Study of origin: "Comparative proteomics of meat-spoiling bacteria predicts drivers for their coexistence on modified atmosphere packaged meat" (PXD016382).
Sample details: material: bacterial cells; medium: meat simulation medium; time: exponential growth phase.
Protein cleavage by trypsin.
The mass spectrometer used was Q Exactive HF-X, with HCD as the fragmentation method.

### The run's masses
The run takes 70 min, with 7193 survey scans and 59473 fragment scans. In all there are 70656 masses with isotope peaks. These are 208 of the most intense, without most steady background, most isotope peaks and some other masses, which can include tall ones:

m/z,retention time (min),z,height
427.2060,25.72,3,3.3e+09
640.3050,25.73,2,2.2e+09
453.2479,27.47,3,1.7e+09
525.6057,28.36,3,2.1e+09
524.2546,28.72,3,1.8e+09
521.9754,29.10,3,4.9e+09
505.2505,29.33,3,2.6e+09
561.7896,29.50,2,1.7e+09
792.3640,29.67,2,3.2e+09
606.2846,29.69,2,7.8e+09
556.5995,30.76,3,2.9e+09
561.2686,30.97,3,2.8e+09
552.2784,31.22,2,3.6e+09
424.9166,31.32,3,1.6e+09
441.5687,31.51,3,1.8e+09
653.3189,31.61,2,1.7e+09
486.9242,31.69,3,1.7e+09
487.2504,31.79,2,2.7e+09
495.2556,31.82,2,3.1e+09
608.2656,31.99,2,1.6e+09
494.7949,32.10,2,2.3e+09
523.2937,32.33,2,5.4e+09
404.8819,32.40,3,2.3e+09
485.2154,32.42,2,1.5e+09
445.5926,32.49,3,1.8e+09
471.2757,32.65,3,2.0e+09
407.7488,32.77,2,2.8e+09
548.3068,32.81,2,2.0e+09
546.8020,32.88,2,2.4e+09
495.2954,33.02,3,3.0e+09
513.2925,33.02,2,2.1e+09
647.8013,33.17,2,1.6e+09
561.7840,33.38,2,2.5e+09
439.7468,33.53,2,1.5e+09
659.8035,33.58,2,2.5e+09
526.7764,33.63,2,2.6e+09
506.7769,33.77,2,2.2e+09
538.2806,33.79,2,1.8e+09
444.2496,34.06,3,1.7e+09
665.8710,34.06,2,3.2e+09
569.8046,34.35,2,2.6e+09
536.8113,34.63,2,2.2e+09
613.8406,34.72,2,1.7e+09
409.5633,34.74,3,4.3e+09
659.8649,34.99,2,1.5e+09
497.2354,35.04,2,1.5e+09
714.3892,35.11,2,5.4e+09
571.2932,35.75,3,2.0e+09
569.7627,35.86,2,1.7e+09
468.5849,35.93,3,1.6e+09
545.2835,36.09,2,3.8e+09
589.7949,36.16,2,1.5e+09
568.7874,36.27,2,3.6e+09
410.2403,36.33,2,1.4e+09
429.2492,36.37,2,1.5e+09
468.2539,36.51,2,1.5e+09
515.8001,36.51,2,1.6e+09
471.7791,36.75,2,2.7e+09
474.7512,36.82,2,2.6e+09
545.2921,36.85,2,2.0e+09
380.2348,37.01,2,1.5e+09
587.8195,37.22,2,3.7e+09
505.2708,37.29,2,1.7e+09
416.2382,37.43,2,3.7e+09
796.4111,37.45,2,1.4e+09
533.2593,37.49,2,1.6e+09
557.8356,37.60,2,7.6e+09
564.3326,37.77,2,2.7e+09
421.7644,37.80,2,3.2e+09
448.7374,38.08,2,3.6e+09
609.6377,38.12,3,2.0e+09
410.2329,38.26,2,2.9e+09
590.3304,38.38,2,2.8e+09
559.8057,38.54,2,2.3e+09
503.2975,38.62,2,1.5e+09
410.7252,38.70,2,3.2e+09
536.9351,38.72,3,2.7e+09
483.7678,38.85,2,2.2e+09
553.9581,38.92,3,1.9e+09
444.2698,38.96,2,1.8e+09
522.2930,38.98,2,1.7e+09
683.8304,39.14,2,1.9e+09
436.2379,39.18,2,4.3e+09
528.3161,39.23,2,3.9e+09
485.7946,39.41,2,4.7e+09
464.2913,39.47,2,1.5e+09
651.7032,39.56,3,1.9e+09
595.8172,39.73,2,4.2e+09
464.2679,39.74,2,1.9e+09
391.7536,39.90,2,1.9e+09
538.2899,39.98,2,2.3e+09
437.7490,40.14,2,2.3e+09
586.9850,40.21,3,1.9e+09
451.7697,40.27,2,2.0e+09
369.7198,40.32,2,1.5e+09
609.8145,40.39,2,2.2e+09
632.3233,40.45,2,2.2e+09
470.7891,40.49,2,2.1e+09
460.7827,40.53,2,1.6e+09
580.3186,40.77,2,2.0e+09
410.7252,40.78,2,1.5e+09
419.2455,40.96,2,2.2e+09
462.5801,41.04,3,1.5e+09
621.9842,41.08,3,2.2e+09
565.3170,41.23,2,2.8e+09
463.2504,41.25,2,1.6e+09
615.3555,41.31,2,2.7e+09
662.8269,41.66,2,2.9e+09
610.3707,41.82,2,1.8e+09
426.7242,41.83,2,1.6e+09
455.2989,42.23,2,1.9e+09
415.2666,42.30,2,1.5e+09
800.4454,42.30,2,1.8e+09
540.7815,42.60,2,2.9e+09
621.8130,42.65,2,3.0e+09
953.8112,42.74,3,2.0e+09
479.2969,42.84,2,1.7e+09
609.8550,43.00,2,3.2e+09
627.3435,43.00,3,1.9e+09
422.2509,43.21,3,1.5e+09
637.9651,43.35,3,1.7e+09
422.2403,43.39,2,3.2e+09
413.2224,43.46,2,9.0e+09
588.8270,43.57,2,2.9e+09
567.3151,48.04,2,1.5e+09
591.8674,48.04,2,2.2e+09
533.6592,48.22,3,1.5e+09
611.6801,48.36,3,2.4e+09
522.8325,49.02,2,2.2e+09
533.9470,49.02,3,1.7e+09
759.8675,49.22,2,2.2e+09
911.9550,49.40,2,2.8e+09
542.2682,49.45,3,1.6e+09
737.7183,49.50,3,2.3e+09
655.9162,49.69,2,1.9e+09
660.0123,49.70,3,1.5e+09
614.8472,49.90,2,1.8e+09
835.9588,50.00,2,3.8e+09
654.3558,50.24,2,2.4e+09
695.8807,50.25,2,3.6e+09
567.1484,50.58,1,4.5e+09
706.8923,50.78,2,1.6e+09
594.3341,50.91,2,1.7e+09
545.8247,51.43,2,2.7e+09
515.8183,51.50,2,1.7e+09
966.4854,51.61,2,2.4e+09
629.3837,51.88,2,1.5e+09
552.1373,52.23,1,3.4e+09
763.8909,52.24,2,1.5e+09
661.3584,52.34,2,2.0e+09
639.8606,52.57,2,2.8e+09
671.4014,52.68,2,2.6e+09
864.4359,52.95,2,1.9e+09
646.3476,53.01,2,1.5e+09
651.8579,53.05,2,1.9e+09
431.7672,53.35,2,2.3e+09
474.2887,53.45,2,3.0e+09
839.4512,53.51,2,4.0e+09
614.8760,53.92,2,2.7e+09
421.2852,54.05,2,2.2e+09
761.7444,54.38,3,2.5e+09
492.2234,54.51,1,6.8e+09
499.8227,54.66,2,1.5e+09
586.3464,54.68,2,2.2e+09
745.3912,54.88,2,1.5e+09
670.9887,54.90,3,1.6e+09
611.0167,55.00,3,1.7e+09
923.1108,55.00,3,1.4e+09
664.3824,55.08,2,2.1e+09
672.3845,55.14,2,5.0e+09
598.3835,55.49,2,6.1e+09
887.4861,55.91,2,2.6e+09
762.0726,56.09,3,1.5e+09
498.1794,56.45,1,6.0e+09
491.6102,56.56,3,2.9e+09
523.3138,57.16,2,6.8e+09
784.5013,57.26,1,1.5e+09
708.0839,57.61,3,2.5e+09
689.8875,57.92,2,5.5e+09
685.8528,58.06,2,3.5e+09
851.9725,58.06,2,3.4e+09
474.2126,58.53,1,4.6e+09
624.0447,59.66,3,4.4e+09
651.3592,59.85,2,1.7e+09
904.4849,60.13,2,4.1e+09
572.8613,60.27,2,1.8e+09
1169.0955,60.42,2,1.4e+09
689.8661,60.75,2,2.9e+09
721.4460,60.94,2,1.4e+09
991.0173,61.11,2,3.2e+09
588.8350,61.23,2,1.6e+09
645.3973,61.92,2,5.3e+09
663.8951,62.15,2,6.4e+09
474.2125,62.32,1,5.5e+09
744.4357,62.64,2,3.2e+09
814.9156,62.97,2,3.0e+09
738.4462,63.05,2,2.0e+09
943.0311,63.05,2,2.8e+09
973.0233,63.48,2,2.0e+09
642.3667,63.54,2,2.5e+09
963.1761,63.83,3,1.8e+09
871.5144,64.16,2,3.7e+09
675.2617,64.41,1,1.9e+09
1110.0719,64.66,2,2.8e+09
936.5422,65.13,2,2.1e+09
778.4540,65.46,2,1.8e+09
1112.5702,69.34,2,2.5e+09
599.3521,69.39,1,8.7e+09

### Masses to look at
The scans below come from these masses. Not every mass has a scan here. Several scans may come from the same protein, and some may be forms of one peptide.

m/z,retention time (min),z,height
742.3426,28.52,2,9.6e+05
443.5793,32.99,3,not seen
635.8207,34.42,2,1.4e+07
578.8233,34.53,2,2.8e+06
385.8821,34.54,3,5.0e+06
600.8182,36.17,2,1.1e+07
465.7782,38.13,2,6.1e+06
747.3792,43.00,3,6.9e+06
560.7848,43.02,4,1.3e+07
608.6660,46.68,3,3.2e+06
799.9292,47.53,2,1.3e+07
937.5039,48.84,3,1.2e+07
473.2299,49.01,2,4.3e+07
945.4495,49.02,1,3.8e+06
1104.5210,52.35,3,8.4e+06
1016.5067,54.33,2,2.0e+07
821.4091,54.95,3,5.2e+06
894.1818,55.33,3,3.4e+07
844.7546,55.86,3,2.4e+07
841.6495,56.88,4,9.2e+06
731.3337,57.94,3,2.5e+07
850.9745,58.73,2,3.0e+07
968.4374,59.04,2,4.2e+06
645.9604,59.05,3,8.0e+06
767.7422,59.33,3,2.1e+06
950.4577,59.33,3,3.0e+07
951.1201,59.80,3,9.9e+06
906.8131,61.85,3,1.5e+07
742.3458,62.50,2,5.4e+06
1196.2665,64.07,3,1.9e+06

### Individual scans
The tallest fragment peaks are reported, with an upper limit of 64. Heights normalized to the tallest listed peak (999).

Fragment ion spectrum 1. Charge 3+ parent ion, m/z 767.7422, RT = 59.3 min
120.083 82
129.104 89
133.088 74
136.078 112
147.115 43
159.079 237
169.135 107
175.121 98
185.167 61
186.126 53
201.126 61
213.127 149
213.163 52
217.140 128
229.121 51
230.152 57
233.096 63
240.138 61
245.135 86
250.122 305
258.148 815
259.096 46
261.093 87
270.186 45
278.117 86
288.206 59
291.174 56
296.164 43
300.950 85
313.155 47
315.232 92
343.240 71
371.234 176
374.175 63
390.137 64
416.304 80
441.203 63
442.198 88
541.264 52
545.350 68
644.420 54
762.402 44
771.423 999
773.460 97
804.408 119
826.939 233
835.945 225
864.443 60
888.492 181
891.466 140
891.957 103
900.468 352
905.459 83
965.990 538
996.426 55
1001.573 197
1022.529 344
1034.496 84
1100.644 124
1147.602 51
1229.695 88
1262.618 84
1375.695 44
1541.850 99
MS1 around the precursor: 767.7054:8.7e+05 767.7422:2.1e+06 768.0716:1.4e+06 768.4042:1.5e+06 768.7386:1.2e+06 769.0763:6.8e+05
Peaks accounted for: b2 (159.079), y1 (175.121), internal VL-CO (185.167), internal EV-CO (201.126), internal VL (213.163), internal LM-CO (217.140), internal EV (229.121), a3 (230.152), b3-H2O (240.138), internal LM (245.135), b3 (258.148), internal EE (259.096), internal ME (261.093), internal GVL (270.186), y2 (288.206), internal PSQ (313.155), a4 (343.240), b4 (371.234), internal MEE (390.137), y3 (416.304), internal EPSQ (442.198), y4 (545.350), y5 (644.420), y13²⁺ (771.423), y6 (773.460), y14-H2O²⁺ (826.939), y14²⁺ (835.945), y7 (888.492), y15-H2O²⁺ (891.466), y15-NH3²⁺ (891.957), y15²⁺ (900.468), y16²⁺ (965.990), y8 (1001.573), y17²⁺ (1022.529), y9 (1100.644), y10 (1229.695), y13 (1541.850)
Sequence: TGVLMEEPSQEVLDEVEKLR [strong, 90%]

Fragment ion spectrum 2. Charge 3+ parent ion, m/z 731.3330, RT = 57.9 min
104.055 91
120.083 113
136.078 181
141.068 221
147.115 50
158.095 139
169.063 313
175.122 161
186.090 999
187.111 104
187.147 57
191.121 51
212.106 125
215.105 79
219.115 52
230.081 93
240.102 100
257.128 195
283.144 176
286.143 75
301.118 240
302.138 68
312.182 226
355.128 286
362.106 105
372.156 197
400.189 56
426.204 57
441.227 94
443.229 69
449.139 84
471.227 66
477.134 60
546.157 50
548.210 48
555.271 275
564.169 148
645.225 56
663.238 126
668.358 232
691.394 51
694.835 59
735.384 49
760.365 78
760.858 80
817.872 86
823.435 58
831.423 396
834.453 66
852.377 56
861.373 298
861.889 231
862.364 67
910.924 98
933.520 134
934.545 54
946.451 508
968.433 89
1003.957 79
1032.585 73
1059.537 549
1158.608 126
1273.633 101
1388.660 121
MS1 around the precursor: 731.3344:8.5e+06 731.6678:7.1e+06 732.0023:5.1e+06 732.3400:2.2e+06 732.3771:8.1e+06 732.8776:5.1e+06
Peaks accounted for: imm(M) (104.055), imm(Y) (136.078), a2 (158.095), b2-NH3 (169.063), y1 (175.122), b2 (186.090), internal VS (187.111), internal DV (215.105), b3-NH3 (240.102), b3 (257.128), internal ADV (286.143), internal NAD (301.118), internal DVS (302.138), y2 (312.182), b4-NH3 (355.128), internal DMD (362.106), b4 (372.156), internal NADV (400.189), y3 (441.227), a5 (443.229), internal SDMD (449.139), b5 (471.227), internal DMDD (477.134), y4 (555.271), y5 (668.358), y11²⁺ (694.835), y13²⁺ (817.872), y6 (831.423), y14-H2O²⁺ (852.377), y15²⁺ (910.924), y7 (946.451), y16²⁺ (968.433), y17²⁺ (1003.957), y8 (1059.537), y9 (1158.608), y10 (1273.633), y11 (1388.660)
Sequence: ANADVSDMDDVLDYLNEHR [very strong, 99%]

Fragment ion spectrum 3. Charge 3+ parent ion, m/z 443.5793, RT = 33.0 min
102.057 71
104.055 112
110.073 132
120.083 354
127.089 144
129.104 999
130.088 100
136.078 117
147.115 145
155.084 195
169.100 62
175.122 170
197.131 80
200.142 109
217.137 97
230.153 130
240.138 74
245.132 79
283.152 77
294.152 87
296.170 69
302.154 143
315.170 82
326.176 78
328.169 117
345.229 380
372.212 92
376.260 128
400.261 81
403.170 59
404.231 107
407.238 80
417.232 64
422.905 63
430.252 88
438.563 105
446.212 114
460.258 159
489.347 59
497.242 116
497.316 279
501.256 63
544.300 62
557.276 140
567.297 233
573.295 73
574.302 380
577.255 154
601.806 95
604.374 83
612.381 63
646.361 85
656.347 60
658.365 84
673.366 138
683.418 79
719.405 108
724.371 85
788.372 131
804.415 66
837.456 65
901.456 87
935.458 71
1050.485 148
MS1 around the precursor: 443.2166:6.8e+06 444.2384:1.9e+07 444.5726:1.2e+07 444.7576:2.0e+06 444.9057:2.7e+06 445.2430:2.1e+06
Peaks accounted for: imm(E) (102.057), y1-H2O (129.104), y1-NH3 (130.088), y1 (147.115), b2 (240.138), y3 (376.260), y4 (489.347), b4 (497.242), y5 (604.374), y6 (719.405), b8-H2O (935.458)
Sequence: [-17.0265]-QKEQIDDITKK [strong, 90%]
Looks chimeric with: KGPFIDEHLM[+15.9949]K (3+), giving y2 (294.152), y3 (407.238), b4 (430.252), y4 (544.300), b6 (658.365), y6 (788.372), y7 (901.456)

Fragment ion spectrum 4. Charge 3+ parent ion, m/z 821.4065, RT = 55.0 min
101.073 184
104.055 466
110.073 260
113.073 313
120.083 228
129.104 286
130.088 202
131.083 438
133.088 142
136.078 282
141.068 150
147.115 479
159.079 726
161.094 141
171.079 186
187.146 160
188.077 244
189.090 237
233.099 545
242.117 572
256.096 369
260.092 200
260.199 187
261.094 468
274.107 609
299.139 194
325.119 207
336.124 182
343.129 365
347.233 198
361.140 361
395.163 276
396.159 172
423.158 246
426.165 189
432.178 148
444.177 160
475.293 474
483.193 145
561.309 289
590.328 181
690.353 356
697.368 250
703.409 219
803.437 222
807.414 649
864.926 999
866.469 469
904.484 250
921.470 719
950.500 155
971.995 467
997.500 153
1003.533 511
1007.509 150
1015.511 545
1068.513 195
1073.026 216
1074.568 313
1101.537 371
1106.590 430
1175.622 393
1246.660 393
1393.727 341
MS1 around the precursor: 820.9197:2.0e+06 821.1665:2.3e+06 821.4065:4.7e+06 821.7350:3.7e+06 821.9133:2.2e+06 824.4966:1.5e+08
Peaks accounted for: imm(Q) (101.073), imm(H) (110.073), imm(F) (120.083), y1-H2O (129.104), y1-NH3 (130.088), a2 (131.083), imm(Y) (136.078), b2-H2O (141.068), y1 (147.115), b2 (159.079), internal ST-CO (161.094), internal ST-H2O (171.079), internal ST (189.090), b3-H2O (242.117), internal TGD-H2O (256.096), internal GDS (260.092), y2 (260.199), internal TGD (274.107), b4-H2O (299.139), internal DGY (336.124), y3 (347.233), internal STGD (361.140), b5 (432.178), y4 (475.293), internal DGYF (483.193), y5 (590.328), y12²⁺ (697.368), y6 (703.409), y14²⁺ (807.414), y15²⁺ (864.926), y7 (866.469), y16²⁺ (921.470), y17²⁺ (971.995), y8 (1003.533), y18²⁺ (1015.511), y19²⁺ (1073.026), y9 (1074.568), y20²⁺ (1101.537), y10 (1175.622), y11 (1246.660), y12 (1393.727)
Sequence: ASTGDSTIDGYFATAHYLDQSIK selected as M+1 [very strong, 99%]

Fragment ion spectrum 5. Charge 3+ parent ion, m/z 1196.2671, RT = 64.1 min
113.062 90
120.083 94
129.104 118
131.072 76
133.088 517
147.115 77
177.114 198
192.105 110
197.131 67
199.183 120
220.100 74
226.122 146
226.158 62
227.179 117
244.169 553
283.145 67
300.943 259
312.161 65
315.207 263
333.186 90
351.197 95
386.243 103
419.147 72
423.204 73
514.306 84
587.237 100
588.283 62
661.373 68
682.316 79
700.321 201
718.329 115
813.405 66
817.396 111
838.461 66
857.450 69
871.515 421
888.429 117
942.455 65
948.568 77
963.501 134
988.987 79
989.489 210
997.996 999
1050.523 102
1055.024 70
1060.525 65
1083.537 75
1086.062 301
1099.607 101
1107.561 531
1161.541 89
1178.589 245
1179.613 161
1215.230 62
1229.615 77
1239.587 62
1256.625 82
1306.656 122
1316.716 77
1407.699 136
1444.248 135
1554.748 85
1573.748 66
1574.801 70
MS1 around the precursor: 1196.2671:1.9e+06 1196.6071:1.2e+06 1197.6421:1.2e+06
Peaks accounted for: imm(F) (120.083), y1-H2O (129.104), y1 (147.115), internal IL-CO (199.183), internal PQ (226.122), y2-H2O (226.158), internal IL (227.179), y2 (244.169), internal PQG (283.145), y3 (315.207), y4 (386.243), y5 (514.306), b6-H2O (587.237), internal PQGSAF (588.283), y6 (661.373), b7-H2O (700.321), b7 (718.329), y16²⁺ (813.405), b9-H2O (942.455), y9 (963.501), y20-H2O²⁺ (988.987), y20-NH3²⁺ (989.489), y20²⁺ (997.996), y10 (1050.523), y11 (1107.561), b11 (1161.541), y12 (1178.589), y25²⁺ (1256.625), y13 (1306.656), y14 (1407.699), y15 (1554.748), b15-NH3 (1574.801)
Sequence: TSDAETILENSLFGLPQGSAFTQAGSSNTFQAAPK selected as M+1 [very strong, 98%]

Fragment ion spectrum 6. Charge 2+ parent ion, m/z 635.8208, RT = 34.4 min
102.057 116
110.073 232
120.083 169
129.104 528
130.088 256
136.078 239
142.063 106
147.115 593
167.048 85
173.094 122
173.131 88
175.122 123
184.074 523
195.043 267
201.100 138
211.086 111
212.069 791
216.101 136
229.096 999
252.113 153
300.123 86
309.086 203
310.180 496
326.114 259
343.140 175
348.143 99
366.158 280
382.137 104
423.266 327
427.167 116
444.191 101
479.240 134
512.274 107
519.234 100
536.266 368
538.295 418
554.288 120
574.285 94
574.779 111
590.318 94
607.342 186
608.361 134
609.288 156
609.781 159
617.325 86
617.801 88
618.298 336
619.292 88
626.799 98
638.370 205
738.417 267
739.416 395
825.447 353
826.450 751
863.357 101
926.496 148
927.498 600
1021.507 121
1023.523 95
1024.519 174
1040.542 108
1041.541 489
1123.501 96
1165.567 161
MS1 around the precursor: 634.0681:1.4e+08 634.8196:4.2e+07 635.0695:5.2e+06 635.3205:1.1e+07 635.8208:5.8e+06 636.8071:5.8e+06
Peaks accounted for: y1-H2O (129.104), y1-NH3 (130.088), imm(Y) (136.078), y1 (147.115), a2 (201.100), b2-H2O (211.086), b2-NH3 (212.069), b2 (229.096), y2 (310.180), b3-NH3 (326.114), b3 (343.140), y3 (423.266), b4-NH3 (427.167), b4 (444.191), y4 (538.295), y6 (738.417), y6 M+1 (739.416), y7 (825.447), y7 M+1 (826.450), y8 (926.496), y8 M+1 (927.498), y9-NH3 (1023.523), y9-NH3 M+1 (1024.519), y9 (1040.542), y9 M+1 (1041.541)
Sequence: NNNTSTVDLYK selected as M+2 [very strong, 99%]

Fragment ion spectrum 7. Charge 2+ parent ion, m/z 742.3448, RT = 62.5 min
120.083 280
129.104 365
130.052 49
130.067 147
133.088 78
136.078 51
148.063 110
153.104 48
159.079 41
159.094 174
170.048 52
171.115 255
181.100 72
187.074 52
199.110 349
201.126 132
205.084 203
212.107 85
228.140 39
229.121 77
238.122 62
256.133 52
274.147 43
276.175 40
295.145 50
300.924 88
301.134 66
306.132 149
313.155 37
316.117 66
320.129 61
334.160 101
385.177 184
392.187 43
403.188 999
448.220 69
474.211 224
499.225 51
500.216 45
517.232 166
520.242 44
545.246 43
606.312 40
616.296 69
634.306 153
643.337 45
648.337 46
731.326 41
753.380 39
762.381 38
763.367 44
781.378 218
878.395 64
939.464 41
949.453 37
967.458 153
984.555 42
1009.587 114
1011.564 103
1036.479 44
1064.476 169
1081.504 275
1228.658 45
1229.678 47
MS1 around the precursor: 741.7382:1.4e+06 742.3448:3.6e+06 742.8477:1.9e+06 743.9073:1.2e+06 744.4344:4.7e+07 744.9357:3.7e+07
Peaks accounted for: imm(F) (120.083), y1-H2O (130.052), y1 (148.063), internal TG (159.079), imm(W) (159.094), internal PT-CO (171.115), internal PT-H2O (181.100), y2-H2O (187.074), internal PT (199.110), y2 (205.084), internal NP (212.107), internal PTG-H2O (238.122), internal PTG (256.133), internal FK (276.175), internal NPT-H2O (295.145), internal WN (301.134), y3 (306.132), internal NPT (313.155), b3 (320.129), internal WF (334.160), y4-H2O (385.177), y4 (403.188), b4 (448.220), y5-H2O (499.225), y5 (517.232), internal WFW (520.242), a5 (606.312), b5-H2O (616.296), b5 (634.306), internal KWFW (648.337), a6 (753.380), b6-H2O (763.367), b6 (781.378), a7 (939.464), b7-H2O (949.453), b7 (967.458), b8-NH3 (1064.476), b8 (1081.504)
Sequence: DGFKWFWNPTGE [very strong, 99%]

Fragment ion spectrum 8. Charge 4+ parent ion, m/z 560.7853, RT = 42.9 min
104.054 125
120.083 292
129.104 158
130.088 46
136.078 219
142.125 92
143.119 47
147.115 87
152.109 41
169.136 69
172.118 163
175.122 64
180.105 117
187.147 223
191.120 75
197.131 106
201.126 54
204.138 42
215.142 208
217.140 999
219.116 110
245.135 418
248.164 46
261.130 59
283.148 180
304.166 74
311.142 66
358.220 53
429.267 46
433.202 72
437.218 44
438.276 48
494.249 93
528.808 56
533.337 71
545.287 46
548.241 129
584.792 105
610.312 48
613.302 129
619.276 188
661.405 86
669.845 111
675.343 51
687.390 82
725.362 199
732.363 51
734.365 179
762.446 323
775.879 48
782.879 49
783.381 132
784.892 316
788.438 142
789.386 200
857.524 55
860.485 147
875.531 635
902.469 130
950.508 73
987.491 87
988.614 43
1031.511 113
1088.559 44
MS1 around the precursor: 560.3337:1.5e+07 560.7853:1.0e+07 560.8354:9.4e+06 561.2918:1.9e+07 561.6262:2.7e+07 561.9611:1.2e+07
Peaks accounted for: imm(F) (120.083), y1-H2O (129.104), y1-NH3 (130.088), imm(Y) (136.078), y1 (147.115), a2 (283.148), b2 (311.142), y3 (438.276), y8²⁺ (494.249), y16³⁺ (610.312), y8 (987.491)
Sequence: FYTPDGFKPVTPSDYSYKK [strong, 90%]
Looks chimeric with: MILTQTALTK (2+), giving b2 (245.135), y2 (248.164), b3 (358.220), y5 (533.337), y7 (762.446), y8 (875.531), y9 (988.614)

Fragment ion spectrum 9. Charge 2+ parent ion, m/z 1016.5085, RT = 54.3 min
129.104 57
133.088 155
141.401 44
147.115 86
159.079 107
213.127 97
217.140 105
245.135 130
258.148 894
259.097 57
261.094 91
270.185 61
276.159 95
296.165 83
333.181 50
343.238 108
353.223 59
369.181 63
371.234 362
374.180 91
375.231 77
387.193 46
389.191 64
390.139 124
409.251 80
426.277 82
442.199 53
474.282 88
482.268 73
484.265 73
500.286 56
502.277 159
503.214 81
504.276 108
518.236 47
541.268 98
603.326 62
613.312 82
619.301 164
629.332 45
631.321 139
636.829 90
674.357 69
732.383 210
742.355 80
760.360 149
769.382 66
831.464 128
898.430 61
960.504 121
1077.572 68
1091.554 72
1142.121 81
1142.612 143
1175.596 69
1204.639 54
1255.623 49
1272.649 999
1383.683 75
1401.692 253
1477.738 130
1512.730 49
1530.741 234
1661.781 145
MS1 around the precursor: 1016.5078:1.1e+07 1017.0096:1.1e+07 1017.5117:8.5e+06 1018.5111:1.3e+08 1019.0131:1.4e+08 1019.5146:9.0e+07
Against scan 1, the neutral mass is about 269.20 Da lighter. Recurring here: that scan's b2, b3 and b4. Shifted by that mass, divided by the ion's charge: that scan's y7 to 619.301 (y5 here), y8 to 732.383 (y6 here), y10 to 960.504 (y8 here), y13 to 1272.649 (y11 here), y13²⁺ to 636.829 (y11²⁺ here).
Peaks accounted for: y1-H2O (129.104), y1 (147.115), b2 (159.079), internal LM-CO (217.140), internal LM (245.135), b3 (258.148), internal EE (259.097), internal ME (261.094), internal GVL (270.185), y2 (276.159), a4 (343.238), b4-H2O (353.223), b4 (371.234), internal LME (374.180), y3 (375.231), internal MEE (390.139), internal EPSQ (442.199), a5 (474.282), b5-H2O (484.265), b5 (502.277), y4 (504.276), internal PSQEV (541.268), a6 (603.326), b6-H2O (613.312), y5 (619.301), b6 (631.321), y11²⁺ (636.829), y6 (732.383), b7-H2O (742.355), b7 (760.360), y7 (831.464), y8 (960.504), y10 (1175.596), y11-NH3 (1255.623), y11 (1272.649), y12-H2O (1383.683), y12 (1401.692), y13-H2O (1512.730), y13 (1530.741), y14 (1661.781)
Sequence: TGVLMEEPSQEVLDEVEK [very strong, 99%]

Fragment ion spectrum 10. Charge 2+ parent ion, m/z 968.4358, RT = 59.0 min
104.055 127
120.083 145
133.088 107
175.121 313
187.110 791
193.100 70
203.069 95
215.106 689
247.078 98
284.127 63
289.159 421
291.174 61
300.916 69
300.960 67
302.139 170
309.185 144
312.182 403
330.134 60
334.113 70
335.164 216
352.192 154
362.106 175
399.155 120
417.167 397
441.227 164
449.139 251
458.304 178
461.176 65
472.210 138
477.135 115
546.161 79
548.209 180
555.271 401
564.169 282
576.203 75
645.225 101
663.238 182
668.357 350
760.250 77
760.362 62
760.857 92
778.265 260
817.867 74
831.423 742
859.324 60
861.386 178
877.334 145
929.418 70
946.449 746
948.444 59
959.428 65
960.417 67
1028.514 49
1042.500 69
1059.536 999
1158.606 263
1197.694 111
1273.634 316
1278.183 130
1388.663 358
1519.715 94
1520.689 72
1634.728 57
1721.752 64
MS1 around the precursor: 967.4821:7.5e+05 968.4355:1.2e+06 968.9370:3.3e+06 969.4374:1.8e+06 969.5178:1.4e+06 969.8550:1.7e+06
Relative to scan 2, this peptide measures about 256.12 Da lighter. Shared peaks include scan 2's y5, y6, y7, y8, y9, y10, y11 and y13²⁺. Shifted by that mass: that scan's b5 to 215.106 (b2 here).
Peaks accounted for: imm(M) (104.055), y1 (175.121), a2 (187.110), internal SD (203.069), b2 (215.106), internal DM (247.078), b3-H2O (284.127), b3 (302.139), y2 (312.182), internal DDV (330.134), internal SDM (334.113), internal DMD (362.106), b4-H2O (399.155), b4 (417.167), y3 (441.227), internal SDMD (449.139), internal MDDV (461.176), internal DMDD (477.135), b5 (548.209), y4 (555.271), b6-H2O (645.225), b6 (663.238), y5 (668.357), b7-H2O (760.250), y12²⁺ (760.362), y12²⁺ M+1 (760.857), b7 (778.265), y13²⁺ (817.867), y6 (831.423), b8-H2O (859.324), y14²⁺ (861.386), b8 (877.334), y7-NH3 (929.418), y7 (946.449), prec-H2O²⁺ (959.428), y8-NH3 (1042.500), y8 (1059.536), y9 (1158.606), y10 (1273.634), y11 (1388.663), y12 (1519.715), y13 (1634.728), y14 (1721.752)
Sequence: DVSDMDDVLDYLNEHR [very strong, 99%]

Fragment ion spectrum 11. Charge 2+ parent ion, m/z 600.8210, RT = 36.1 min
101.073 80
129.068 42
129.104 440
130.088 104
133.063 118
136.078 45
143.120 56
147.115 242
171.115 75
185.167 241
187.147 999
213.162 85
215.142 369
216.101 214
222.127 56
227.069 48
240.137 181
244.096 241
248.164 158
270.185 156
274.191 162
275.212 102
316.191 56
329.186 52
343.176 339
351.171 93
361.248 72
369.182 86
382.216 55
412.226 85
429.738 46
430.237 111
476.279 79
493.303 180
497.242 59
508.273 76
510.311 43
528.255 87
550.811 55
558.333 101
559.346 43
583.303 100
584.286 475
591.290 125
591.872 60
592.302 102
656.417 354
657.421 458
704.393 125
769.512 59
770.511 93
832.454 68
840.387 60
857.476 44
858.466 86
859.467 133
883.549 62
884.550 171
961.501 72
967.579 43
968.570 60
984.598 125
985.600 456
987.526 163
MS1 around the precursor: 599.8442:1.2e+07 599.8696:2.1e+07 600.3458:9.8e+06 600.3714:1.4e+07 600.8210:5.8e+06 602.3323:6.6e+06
Relative to scan 3, the neutral mass is about 128.09 Da lighter. Shared peaks include scan 3's b2, b4 and y1. Moved by the same mass: that scan's y3 to 248.164 (y2 here), y4 to 361.248 (y3 here), y5 to 476.279 (y4 here).
Peaks accounted for: imm(Q) (101.073), y1-H2O (129.104), y1-NH3 (130.088), y1 (147.115), b2-H2O (222.127), b2 (240.137), y2 (248.164), b3-H2O (351.171), y3 (361.248), b3 (369.182), y4 (476.279), b4 (497.242), prec-NH3²⁺ (592.302), y6 (704.393), y7 (832.454), b7 (840.387), y8 (961.501)
Sequence: [-17.0265]-QKEQIDDITK [strong, 90%]

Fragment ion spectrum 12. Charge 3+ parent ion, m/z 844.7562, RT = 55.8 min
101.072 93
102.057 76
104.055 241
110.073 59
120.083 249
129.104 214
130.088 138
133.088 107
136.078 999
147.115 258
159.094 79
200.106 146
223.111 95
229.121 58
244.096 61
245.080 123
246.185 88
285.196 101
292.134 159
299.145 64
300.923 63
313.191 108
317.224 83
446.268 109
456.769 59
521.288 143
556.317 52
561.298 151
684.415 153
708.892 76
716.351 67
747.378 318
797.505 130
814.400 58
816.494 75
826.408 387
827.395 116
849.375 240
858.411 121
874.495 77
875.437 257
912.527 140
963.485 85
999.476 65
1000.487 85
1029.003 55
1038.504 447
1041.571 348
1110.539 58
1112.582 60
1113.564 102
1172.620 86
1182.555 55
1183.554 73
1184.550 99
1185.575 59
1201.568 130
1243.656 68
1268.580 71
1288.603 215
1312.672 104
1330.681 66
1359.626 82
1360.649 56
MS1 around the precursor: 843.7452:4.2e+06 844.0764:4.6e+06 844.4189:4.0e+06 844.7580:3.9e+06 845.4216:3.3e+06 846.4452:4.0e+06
Peaks accounted for: imm(H) (110.073), imm(F) (120.083), imm(Y) (136.078), b3 (200.106), a4 (285.196), b4 (313.191), y14²⁺ (814.400), y18²⁺ (1029.003), y19²⁺ (1110.539), y11 (1268.580)
Sequence: AAGLYDNTVFVLYGDHYGISNSR [weak, 60%]

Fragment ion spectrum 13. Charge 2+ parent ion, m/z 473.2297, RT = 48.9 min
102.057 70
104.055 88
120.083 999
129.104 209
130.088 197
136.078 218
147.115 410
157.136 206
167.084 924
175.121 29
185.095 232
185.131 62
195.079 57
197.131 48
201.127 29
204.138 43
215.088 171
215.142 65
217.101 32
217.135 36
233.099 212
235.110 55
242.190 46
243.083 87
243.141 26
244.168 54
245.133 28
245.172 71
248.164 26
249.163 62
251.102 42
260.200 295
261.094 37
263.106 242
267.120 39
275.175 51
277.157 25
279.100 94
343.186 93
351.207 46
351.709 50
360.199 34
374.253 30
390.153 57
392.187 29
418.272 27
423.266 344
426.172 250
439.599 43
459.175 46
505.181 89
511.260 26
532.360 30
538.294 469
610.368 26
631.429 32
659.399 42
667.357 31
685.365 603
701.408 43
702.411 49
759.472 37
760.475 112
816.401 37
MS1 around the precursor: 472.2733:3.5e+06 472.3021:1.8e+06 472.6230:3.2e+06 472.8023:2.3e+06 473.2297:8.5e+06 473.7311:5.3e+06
Peaks accounted for: a1 (102.057), imm(M) (104.055), imm(F) (120.083), y1-H2O (129.104), y1-NH3 (130.088), imm(Y) (136.078), y1 (147.115), a2 (233.099), internal FD-CO (235.110), y2-H2O (242.190), b2-H2O (243.083), internal YL-CO (249.163), y2 (260.200), b2 (261.094), internal FD (263.106), internal YL (277.157), internal DY (279.100), y5²⁺ (343.186), b3-H2O (390.153), internal DYL (392.187), y3 (423.266), internal FDY (426.172), b4-H2O (505.181), y4 (538.294), y5-H2O (667.357), y5 (685.365), y6 (816.401)
Sequence: EMFDYLK [very strong, 99%]

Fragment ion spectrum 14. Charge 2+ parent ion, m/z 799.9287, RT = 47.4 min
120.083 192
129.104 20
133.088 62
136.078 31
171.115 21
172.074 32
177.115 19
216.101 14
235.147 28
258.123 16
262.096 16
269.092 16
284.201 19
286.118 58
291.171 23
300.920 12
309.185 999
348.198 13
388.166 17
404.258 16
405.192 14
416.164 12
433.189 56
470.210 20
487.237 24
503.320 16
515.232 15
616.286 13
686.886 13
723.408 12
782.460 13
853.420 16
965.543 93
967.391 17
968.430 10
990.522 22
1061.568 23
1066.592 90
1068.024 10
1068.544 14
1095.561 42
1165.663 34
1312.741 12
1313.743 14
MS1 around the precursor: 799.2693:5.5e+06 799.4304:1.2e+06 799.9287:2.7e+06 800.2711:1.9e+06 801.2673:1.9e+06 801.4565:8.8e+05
Peaks accounted for: imm(F) (120.083), y1-H2O (129.104), imm(Y) (136.078), b2 (172.074), a3 (258.123), b3-NH3 (269.092), b3 (286.118), y3 (291.171), internal FVT (348.198), y4 (404.258), a4 (405.192), b4-NH3 (416.164), b4 (433.189), b5-NH3 (515.232), b6-NH3 (616.286), y9 (965.543), y10 (1066.592), y11 (1165.663), y12 (1312.741), y12 M+1 (1313.743)
Sequence: NGNFVTPTYTVIGSK selected as M+1 [very strong, 99%]

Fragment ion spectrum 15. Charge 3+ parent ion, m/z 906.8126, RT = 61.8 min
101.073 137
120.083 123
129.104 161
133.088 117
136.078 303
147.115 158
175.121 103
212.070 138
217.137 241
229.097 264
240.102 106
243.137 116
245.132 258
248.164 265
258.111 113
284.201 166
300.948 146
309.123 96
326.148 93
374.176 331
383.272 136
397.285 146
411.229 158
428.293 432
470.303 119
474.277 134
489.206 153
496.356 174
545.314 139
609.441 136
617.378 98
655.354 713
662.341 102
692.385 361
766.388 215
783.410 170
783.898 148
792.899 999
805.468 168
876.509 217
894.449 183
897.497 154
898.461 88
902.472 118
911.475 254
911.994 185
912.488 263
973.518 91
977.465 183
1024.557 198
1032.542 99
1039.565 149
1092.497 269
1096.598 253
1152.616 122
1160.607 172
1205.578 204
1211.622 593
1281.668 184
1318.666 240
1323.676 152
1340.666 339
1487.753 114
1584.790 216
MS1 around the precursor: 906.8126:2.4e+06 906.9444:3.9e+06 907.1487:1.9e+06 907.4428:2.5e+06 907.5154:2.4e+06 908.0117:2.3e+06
Peaks accounted for: imm(Q) (101.073), imm(F) (120.083), y1-H2O (129.104), imm(Y) (136.078), y1 (147.115), y2 (248.164), y3 (411.229), b4 (470.303), b5 (617.378), y5 (655.354), b11²⁺ (662.341), y6-NH3 (766.388), y6 (783.410), y7-NH3 (894.449), y7 (911.475), y8 (1024.557), b9 (1032.542), y9 (1152.616), b10 (1160.607), y10 (1281.668), b11 (1323.676)
Sequence: DKLLFQESAQYLEQLQQPFYTK selected as M+1 [very strong, 99%]

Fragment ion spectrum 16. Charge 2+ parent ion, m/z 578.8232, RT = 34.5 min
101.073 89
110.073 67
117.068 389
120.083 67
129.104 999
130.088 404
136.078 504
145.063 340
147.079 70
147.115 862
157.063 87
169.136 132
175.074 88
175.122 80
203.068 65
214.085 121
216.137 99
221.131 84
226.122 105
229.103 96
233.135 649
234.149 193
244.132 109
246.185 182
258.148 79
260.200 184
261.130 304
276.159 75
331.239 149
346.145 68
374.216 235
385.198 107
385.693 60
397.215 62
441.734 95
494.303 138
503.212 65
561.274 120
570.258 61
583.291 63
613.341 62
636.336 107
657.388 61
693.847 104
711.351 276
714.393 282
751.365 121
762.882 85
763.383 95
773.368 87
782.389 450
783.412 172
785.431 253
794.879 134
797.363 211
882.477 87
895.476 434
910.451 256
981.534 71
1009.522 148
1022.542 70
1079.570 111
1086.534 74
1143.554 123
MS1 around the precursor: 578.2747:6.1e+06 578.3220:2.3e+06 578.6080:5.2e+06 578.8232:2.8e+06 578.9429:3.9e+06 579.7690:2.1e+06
Peaks accounted for: imm(F) (120.083), y1-H2O (129.104), y1-NH3 (130.088), imm(Y) (136.078), y1 (147.115), a2 (221.131), y2 (246.185), b3-H2O (346.145), b6 (797.363), b7 (910.451), b8 (1009.522)
Sequence: TFDRNYIVK selected as M+1 [weak, 50%]

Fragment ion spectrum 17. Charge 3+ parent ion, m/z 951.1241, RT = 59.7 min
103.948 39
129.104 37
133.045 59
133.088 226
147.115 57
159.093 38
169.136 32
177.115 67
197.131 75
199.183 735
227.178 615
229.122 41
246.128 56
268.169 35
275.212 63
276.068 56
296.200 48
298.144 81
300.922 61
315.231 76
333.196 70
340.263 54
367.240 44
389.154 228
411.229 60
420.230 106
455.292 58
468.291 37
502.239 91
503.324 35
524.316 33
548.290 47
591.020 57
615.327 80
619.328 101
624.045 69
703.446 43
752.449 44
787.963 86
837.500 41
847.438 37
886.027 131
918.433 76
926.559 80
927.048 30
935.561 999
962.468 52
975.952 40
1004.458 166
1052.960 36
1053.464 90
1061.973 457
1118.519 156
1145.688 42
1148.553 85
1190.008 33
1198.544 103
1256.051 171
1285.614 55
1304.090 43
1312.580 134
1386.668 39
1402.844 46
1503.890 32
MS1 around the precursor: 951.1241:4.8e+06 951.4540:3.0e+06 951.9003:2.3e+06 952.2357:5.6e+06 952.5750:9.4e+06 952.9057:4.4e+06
Peaks accounted for: y1-H2O (129.104), imm(C(cam)) (133.045), y1 (147.115), imm(W) (159.093), a2 (199.183), b2 (227.178), internal LD (229.122), internal DC[+57.0215] (276.068), y2 (333.196), b3 (340.263), internal LDC[+57.0215] (389.154), y3 (420.230), b4 (455.292), internal ILDC[+57.0215] (502.239), y4 (548.290), b5 (615.327), y5 (619.328), y7 (847.438), y15²⁺ (918.433), y8 (962.468), y16²⁺ (975.952), y17²⁺ (1004.458), y18-H2O²⁺ (1052.960), y18-NH3²⁺ (1053.464), y18²⁺ (1061.973), y19²⁺ (1118.519), y9 (1148.553), y20-NH3²⁺ (1190.008), y20²⁺ (1198.544), y21²⁺ (1256.051), y10 (1285.614), y22-NH3²⁺ (1304.090), y22²⁺ (1312.580), y11 (1386.668)
Sequence: LILDC[+57.0215]LN[+0.9840]GDSTNFTHWDEVAQSWK selected as M+1 [strong, 90%]

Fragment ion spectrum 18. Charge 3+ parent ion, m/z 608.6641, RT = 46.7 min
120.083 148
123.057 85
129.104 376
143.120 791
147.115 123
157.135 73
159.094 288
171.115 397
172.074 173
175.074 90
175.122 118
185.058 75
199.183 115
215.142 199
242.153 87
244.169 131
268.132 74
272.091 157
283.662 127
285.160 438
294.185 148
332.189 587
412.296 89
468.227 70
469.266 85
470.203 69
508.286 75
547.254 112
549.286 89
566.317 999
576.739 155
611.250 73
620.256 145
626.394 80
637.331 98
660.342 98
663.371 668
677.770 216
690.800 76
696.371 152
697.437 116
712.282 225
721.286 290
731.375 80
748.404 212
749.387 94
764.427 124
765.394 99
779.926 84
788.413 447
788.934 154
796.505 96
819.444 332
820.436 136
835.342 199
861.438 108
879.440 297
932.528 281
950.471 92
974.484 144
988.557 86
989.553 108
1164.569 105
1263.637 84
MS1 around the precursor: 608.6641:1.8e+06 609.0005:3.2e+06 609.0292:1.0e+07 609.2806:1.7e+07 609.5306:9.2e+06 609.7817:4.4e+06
Peaks accounted for: none made
Sequence: no confident match

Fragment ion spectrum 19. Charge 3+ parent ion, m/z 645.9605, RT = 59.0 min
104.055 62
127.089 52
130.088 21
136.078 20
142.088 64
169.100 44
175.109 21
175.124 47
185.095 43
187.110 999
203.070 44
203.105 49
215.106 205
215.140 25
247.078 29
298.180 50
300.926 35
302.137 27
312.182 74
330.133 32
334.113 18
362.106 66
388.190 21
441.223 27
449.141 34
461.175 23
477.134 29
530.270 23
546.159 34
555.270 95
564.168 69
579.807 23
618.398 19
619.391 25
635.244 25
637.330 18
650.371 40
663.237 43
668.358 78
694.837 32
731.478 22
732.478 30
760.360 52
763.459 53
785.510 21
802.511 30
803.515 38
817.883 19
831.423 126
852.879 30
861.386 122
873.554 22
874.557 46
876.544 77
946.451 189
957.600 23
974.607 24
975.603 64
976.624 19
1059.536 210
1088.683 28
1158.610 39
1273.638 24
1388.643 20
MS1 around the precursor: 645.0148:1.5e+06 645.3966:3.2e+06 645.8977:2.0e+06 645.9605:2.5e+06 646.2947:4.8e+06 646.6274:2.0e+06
Same neutral mass as scan 10, at another charge and at about the same time. Shared peaks include scan 10's y5, y6, y7, y8, y9, y10, y12²⁺ and y14²⁺.
Peaks accounted for: imm(M) (104.055), imm(Y) (136.078), y1 (175.124), a2 (187.110), internal SD (203.070), b2 (215.106), internal DM (247.078), b3 (302.137), y2 (312.182), internal DDV (330.133), internal SDM (334.113), internal DMD (362.106), y3 (441.223), internal SDMD (449.141), internal MDDV (461.175), internal DMDD (477.134), y8²⁺ (530.270), y4 (555.270), y9²⁺ (579.807), a6 (635.244), b6 (663.237), y5 (668.358), y11²⁺ (694.837), y12²⁺ (760.360), y6 (831.423), y14-NH3²⁺ (852.879), y14²⁺ (861.386), y7 (946.451), y8 (1059.536), y9 (1158.610), y10 (1273.638)
Sequence: DVSDMDDVLDYLNEHR [very strong, 99%]

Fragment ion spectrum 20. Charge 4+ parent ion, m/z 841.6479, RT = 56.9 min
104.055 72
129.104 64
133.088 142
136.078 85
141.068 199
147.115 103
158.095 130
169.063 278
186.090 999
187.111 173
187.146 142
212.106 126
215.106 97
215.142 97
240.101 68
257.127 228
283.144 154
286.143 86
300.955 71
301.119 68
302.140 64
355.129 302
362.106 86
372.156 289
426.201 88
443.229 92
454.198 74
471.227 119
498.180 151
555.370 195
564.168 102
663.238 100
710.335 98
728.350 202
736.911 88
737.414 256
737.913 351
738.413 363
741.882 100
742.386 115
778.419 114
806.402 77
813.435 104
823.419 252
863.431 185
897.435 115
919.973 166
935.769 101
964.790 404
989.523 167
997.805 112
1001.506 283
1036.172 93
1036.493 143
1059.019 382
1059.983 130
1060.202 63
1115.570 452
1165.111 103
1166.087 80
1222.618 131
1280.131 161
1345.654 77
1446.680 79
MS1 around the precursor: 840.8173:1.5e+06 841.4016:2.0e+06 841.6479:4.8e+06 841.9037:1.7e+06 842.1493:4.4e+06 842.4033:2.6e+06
Peaks accounted for: imm(M) (104.055), y1-H2O (129.104), imm(Y) (136.078), y1 (147.115), a2 (158.095), b2-NH3 (169.063), b2 (186.090), internal VS (187.111), internal PN (212.106), internal DV (215.106), b3-NH3 (240.101), b3 (257.127), internal NPA (283.144), internal ADV (286.143), internal NAD (301.119), internal DVS (302.140), b4-NH3 (355.129), internal DMD (362.106), b4 (372.156), a5 (443.229), b5-NH3 (454.198), b5 (471.227), y14²⁺ (741.882), y14²⁺ M+1 (742.386), y8 (778.419), y15²⁺ (806.402), y16²⁺ (863.431), y24³⁺ (897.435), y17²⁺ (919.973), y25³⁺ (935.769), y26³⁺ (964.790), y10 (989.523), y27³⁺ (997.805), y18²⁺ (1001.506), y19²⁺ (1059.019), y20²⁺ (1115.570), y21²⁺ (1165.111), y22²⁺ (1222.618), y23²⁺ (1280.131), y24²⁺ (1345.654), y26²⁺ (1446.680)
Sequence: ANADVSDMDDVLDYLNEHRAEPNPATFGSAK selected as M+1 [very strong, 99%]

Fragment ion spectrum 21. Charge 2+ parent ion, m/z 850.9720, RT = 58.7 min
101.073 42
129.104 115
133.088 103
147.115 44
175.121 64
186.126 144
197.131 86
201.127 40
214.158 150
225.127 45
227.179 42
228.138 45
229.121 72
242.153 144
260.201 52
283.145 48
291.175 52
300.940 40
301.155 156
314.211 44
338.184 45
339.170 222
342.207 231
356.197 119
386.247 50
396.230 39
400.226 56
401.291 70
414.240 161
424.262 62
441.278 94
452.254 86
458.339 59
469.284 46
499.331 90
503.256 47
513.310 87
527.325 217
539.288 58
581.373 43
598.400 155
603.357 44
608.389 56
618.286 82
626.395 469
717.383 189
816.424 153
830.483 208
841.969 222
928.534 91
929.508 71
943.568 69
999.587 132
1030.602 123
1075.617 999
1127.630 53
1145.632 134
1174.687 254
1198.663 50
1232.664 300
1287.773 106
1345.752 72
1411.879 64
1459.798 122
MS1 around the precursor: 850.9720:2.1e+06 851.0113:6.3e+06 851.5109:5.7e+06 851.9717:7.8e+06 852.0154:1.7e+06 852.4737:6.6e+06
Peaks accounted for: a1 (101.073), y1 (175.121), a2 (214.158), b2-NH3 (225.127), b2 (242.153), internal SII (314.211), b3-H2O (338.184), b3-NH3 (339.170), internal DLL (342.207), b3 (356.197), y3 (401.291), b4-NH3 (452.254), b4 (469.284), b5-NH3 (539.288), y5 (603.357), y7 (830.483), prec-H2O²⁺ (841.969), y8 (943.568), y9 (1030.602), y10-H2O (1127.630), y10 (1145.632), y11 (1232.664), y12 (1345.752), y13 (1459.798)
Sequence: QLNLSDSIINSDLLR [very strong, 99%]

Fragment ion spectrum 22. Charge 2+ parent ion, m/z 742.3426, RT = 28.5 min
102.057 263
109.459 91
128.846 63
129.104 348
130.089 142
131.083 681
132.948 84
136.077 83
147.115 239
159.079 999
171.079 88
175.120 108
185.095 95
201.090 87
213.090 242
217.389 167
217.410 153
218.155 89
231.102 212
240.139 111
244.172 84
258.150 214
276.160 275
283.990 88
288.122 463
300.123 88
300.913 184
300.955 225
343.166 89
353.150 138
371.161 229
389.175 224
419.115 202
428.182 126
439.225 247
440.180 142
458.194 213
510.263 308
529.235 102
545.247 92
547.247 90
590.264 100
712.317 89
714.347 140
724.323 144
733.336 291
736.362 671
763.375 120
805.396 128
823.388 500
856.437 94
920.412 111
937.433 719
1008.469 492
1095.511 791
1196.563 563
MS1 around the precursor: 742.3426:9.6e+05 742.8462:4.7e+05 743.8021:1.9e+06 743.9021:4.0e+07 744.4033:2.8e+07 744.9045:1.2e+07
Peaks accounted for: imm(E) (102.057), y1-H2O (129.104), y1-NH3 (130.089), a2 (131.083), imm(Y) (136.077), y1 (147.115), b2 (159.079), internal SP (185.095), internal AE (201.090), internal ET-H2O (213.090), internal ET (231.102), y2-H2O (258.150), y2 (276.160), b3 (288.122), b4-H2O (371.161), b4 (389.175), internal NSPE (428.182), y3 (439.225), b5-H2O (458.194), y4 (510.263), b6-H2O (529.235), b6 (547.247), y11-NH3²⁺ (590.264), prec-H2O²⁺ (733.336), y6 (736.362), y7 (823.388), y8-NH3 (920.412), y8 (937.433), y9 (1008.469), y10 (1095.511), y11 (1196.563)
Sequence: SAETSANSPEAYEK [very strong, 99%]

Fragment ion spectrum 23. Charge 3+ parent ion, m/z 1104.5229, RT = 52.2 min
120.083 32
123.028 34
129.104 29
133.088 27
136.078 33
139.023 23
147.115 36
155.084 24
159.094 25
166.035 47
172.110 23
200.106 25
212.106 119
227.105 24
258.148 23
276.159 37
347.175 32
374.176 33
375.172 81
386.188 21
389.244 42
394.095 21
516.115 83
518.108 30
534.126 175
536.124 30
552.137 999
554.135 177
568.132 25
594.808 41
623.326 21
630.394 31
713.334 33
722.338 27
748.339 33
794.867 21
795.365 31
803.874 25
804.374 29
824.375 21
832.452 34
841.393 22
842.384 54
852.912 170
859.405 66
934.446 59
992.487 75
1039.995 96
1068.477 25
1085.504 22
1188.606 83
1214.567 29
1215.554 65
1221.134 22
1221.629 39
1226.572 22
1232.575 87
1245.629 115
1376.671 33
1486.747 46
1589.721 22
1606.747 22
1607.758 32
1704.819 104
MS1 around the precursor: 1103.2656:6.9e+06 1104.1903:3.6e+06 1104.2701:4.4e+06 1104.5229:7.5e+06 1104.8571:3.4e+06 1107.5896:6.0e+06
Peaks accounted for: imm(F) (120.083), y1-H2O (129.104), imm(Y) (136.078), y1 (147.115), internal GP (155.084), imm(W) (159.094), a2 (172.110), b2 (200.106), internal PN (212.106), internal PE (227.105), y2-H2O (258.148), y2 (276.159), internal PEF (374.176), internal PNY (375.172), b3 (386.188), y3 (389.244), y10²⁺ (594.808), y11²⁺ (623.326), y5 (630.394), b12-H2O²⁺ (713.334), b12²⁺ (722.338), internal PEFPNY (748.339), b13-H2O²⁺ (794.867), b13-NH3²⁺ (795.365), b13²⁺ (803.874), b13²⁺ M+1 (804.374), y7 (832.452), b7-H2O (841.393), b7-NH3 (842.384), y16²⁺ (852.912), b7 (859.405), y17²⁺ (934.446), y8 (992.487), y19²⁺ (1039.995), b9-NH3 (1068.477), b9 (1085.504), y10 (1188.606), b10-H2O (1214.567), b10-NH3 (1215.554), y22²⁺ (1226.572), b10 (1232.575), y11 (1245.629), y12 (1376.671), b13-NH3 (1589.721), b13 (1606.747), y15 (1607.758), y16 (1704.819)
Sequence: QAWDKETPEFPNYPSGSMGPVC[+57.0215]SDQLLEK selected as M+1 [very strong, 99%]

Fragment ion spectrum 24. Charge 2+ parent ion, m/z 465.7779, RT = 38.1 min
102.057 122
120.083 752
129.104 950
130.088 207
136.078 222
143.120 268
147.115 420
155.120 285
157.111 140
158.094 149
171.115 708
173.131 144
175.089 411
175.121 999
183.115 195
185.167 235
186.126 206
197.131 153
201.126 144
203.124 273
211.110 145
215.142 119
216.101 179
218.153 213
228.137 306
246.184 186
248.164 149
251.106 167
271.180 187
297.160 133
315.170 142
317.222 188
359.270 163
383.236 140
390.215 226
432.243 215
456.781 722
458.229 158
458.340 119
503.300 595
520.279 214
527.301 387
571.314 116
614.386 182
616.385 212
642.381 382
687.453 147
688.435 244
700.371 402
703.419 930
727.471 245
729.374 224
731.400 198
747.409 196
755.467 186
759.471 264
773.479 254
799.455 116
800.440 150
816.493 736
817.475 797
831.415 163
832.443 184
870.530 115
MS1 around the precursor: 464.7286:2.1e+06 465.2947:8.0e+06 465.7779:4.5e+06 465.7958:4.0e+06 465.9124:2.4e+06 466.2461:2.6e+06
Peaks accounted for: y1-H2O (157.111), y1-NH3 (158.094), y1 (175.121), b2-NH3 (211.110), b2 (228.137), b3-H2O (297.160), b3 (315.170), y3 (390.215), y4 (503.300), y5 (616.385), y6 (703.419), y7-H2O (799.455), y7-NH3 (800.440)
Sequence: INSLLNTR [strong, 90%]

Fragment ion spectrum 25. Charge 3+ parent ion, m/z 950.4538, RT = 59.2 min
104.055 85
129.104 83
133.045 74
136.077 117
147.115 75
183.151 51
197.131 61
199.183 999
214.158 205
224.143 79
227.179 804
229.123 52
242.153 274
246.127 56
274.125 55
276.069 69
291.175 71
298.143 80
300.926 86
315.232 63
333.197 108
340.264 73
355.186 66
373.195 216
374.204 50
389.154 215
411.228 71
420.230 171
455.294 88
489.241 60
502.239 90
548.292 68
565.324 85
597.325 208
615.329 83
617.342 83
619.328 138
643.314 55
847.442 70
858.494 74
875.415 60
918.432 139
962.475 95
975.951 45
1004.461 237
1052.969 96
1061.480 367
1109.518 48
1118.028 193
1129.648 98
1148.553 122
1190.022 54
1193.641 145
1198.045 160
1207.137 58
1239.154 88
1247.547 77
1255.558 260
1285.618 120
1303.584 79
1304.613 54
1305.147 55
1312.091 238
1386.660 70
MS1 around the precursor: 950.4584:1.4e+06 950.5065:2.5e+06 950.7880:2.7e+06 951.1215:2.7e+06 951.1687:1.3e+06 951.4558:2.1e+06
Peaks accounted for: y1-H2O (129.104), imm(C(cam)) (133.045), y1 (147.115), a2 (199.183), b2 (227.179), internal LD (229.123), internal C[+57.0215]L (274.125), internal DC[+57.0215] (276.069), y2 (333.197), b3 (340.264), internal LDC[+57.0215] (389.154), y3 (420.230), b4 (455.294), internal ILDC[+57.0215] (502.239), y4 (548.292), b5 (615.329), y5 (619.328), y10²⁺ (643.314), y7 (847.442), y15²⁺ (918.432), y8 (962.475), y16²⁺ (975.951), y17²⁺ (1004.461), y18-NH3²⁺ (1052.969), y18²⁺ (1061.480), y19-NH3²⁺ (1109.518), y19²⁺ (1118.028), y9 (1148.553), y20²⁺ (1198.045), y21²⁺ (1255.558), y10 (1285.618), y22-NH3²⁺ (1303.584), y22²⁺ (1312.091), y11 (1386.660)
Sequence: LILDC[+57.0215]LNGDSTNFTHWDEVAQSWK [very strong, 99%]

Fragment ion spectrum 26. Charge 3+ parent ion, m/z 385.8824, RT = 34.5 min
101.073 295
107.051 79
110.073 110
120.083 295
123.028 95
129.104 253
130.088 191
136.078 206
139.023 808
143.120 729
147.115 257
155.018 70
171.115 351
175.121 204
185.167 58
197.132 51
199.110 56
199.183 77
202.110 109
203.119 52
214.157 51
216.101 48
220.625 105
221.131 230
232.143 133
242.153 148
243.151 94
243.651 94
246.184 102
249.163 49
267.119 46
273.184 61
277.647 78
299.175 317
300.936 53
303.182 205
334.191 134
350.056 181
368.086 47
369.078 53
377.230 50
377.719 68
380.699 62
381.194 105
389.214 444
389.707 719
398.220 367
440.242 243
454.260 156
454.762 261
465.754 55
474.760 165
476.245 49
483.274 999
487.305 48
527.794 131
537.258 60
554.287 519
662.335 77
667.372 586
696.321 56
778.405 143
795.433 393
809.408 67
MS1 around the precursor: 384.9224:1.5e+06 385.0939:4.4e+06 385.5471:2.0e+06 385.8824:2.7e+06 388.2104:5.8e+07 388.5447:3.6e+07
Peaks accounted for: imm(F) (120.083), y1-NH3 (130.088), imm(Y) (136.078), y1 (147.115), a2 (221.131), y2 (246.184), y7²⁺ (454.260), y8²⁺ (527.794)
Sequence: TFDRNYIVK [weak, 55%]

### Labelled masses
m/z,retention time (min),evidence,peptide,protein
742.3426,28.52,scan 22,SAETSANSPEAYEK,zwf
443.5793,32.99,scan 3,[-17.0265]-QKEQIDDITKK,Alkaline phosphatase (A0A2R8A1R6)
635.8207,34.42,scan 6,NNNTSTVDLYK selected as M+2,Alkaline phosphatase (A0A2R8A1R6)
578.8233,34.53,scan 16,TFDRNYIVK selected as M+1 (only a guess),"Alkaline phosphatase (A0A2R8A1R6), if the peptide is right"
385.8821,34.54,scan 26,TFDRNYIVK (uncertain),"Alkaline phosphatase (A0A2R8A1R6), if the peptide is right"
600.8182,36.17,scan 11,[-17.0265]-QKEQIDDITK,Alkaline phosphatase (A0A2R8A1R6)
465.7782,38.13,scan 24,INSLLNTR,Alkaline phosphatase (A0A2R8A1R6)
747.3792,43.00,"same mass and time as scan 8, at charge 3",FYTPDGFKPVTPSDYSYKK,Alkaline phosphatase (A0A2R8A1R6)
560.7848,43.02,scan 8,FYTPDGFKPVTPSDYSYKK,Alkaline phosphatase (A0A2R8A1R6)
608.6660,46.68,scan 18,unknown,-
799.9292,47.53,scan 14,NGNFVTPTYTVIGSK selected as M+1,Alkaline phosphatase (A0A2R8A1R6)
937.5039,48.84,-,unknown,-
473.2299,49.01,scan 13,EMFDYLK,Alkaline phosphatase (A0A2R8A1R6)
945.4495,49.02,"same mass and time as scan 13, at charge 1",EMFDYLK,Alkaline phosphatase (A0A2R8A1R6)
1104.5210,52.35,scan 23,QAWDKETPEFPNYPSGSMGPVC[+57.0215]SDQLLEK selected as M+1,zwf
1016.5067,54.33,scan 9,TGVLMEEPSQEVLDEVEK,Alkaline phosphatase (A0A2R8A1R6)
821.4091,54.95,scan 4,ASTGDSTIDGYFATAHYLDQSIK selected as M+1,Alkaline phosphatase (A0A2R8A1R6)
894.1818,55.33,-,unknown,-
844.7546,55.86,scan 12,AAGLYDNTVFVLYGDHYGISNSR (uncertain),"Alkaline phosphatase (A0A2R8A1R6), if the peptide is right"
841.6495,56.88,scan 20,ANADVSDMDDVLDYLNEHRAEPNPATFGSAK selected as M+1,Alkaline phosphatase (A0A2R8A1R6)
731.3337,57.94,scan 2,ANADVSDMDDVLDYLNEHR,Alkaline phosphatase (A0A2R8A1R6)
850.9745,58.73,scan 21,QLNLSDSIINSDLLR,Alkaline phosphatase (A0A2R8A1R6)
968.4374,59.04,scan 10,DVSDMDDVLDYLNEHR,Alkaline phosphatase (A0A2R8A1R6)
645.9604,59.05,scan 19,DVSDMDDVLDYLNEHR,Alkaline phosphatase (A0A2R8A1R6)
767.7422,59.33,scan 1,TGVLMEEPSQEVLDEVEKLR,Alkaline phosphatase (A0A2R8A1R6)
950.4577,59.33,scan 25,LILDC[+57.0215]LNGDSTNFTHWDEVAQSWK,zwf
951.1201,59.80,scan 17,LILDC[+57.0215]LN[+0.9840]GDSTNFTHWDEVAQSWK selected as M+1,zwf
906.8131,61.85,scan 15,DKLLFQESAQYLEQLQQPFYTK selected as M+1,Alkaline phosphatase (A0A2R8A1R6)
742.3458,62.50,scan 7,DGFKWFWNPTGE,zwf
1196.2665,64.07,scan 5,TSDAETILENSLFGLPQGSAFTQAGSSNTFQAAPK selected as M+1,Alkaline phosphatase (A0A2R8A1R6)

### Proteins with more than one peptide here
- Scans 1, 2, 3, 4, 5, 6, 8, 9, 10, 11, 13, 14, 15, 19, 20, 21 and 24: 16 peptides of Alkaline phosphatase (CKN69_12880, A0A2R8A1R6). These scans cover residues 7-14, 221-251, 310-344, 399-420, 442-471, 579-593, 599-618, 624-668 and 680-690 of its 713 residues. Scans 12, 16 and 26 may belong here too.
- Scans 7, 17, 22, 23 and 25: 4 peptides of Glucose-6-phosphate 1-dehydrogenase (zwf, A0A2R8A1H6). These scans cover residues 410-447 and 454-494 of its 494 residues.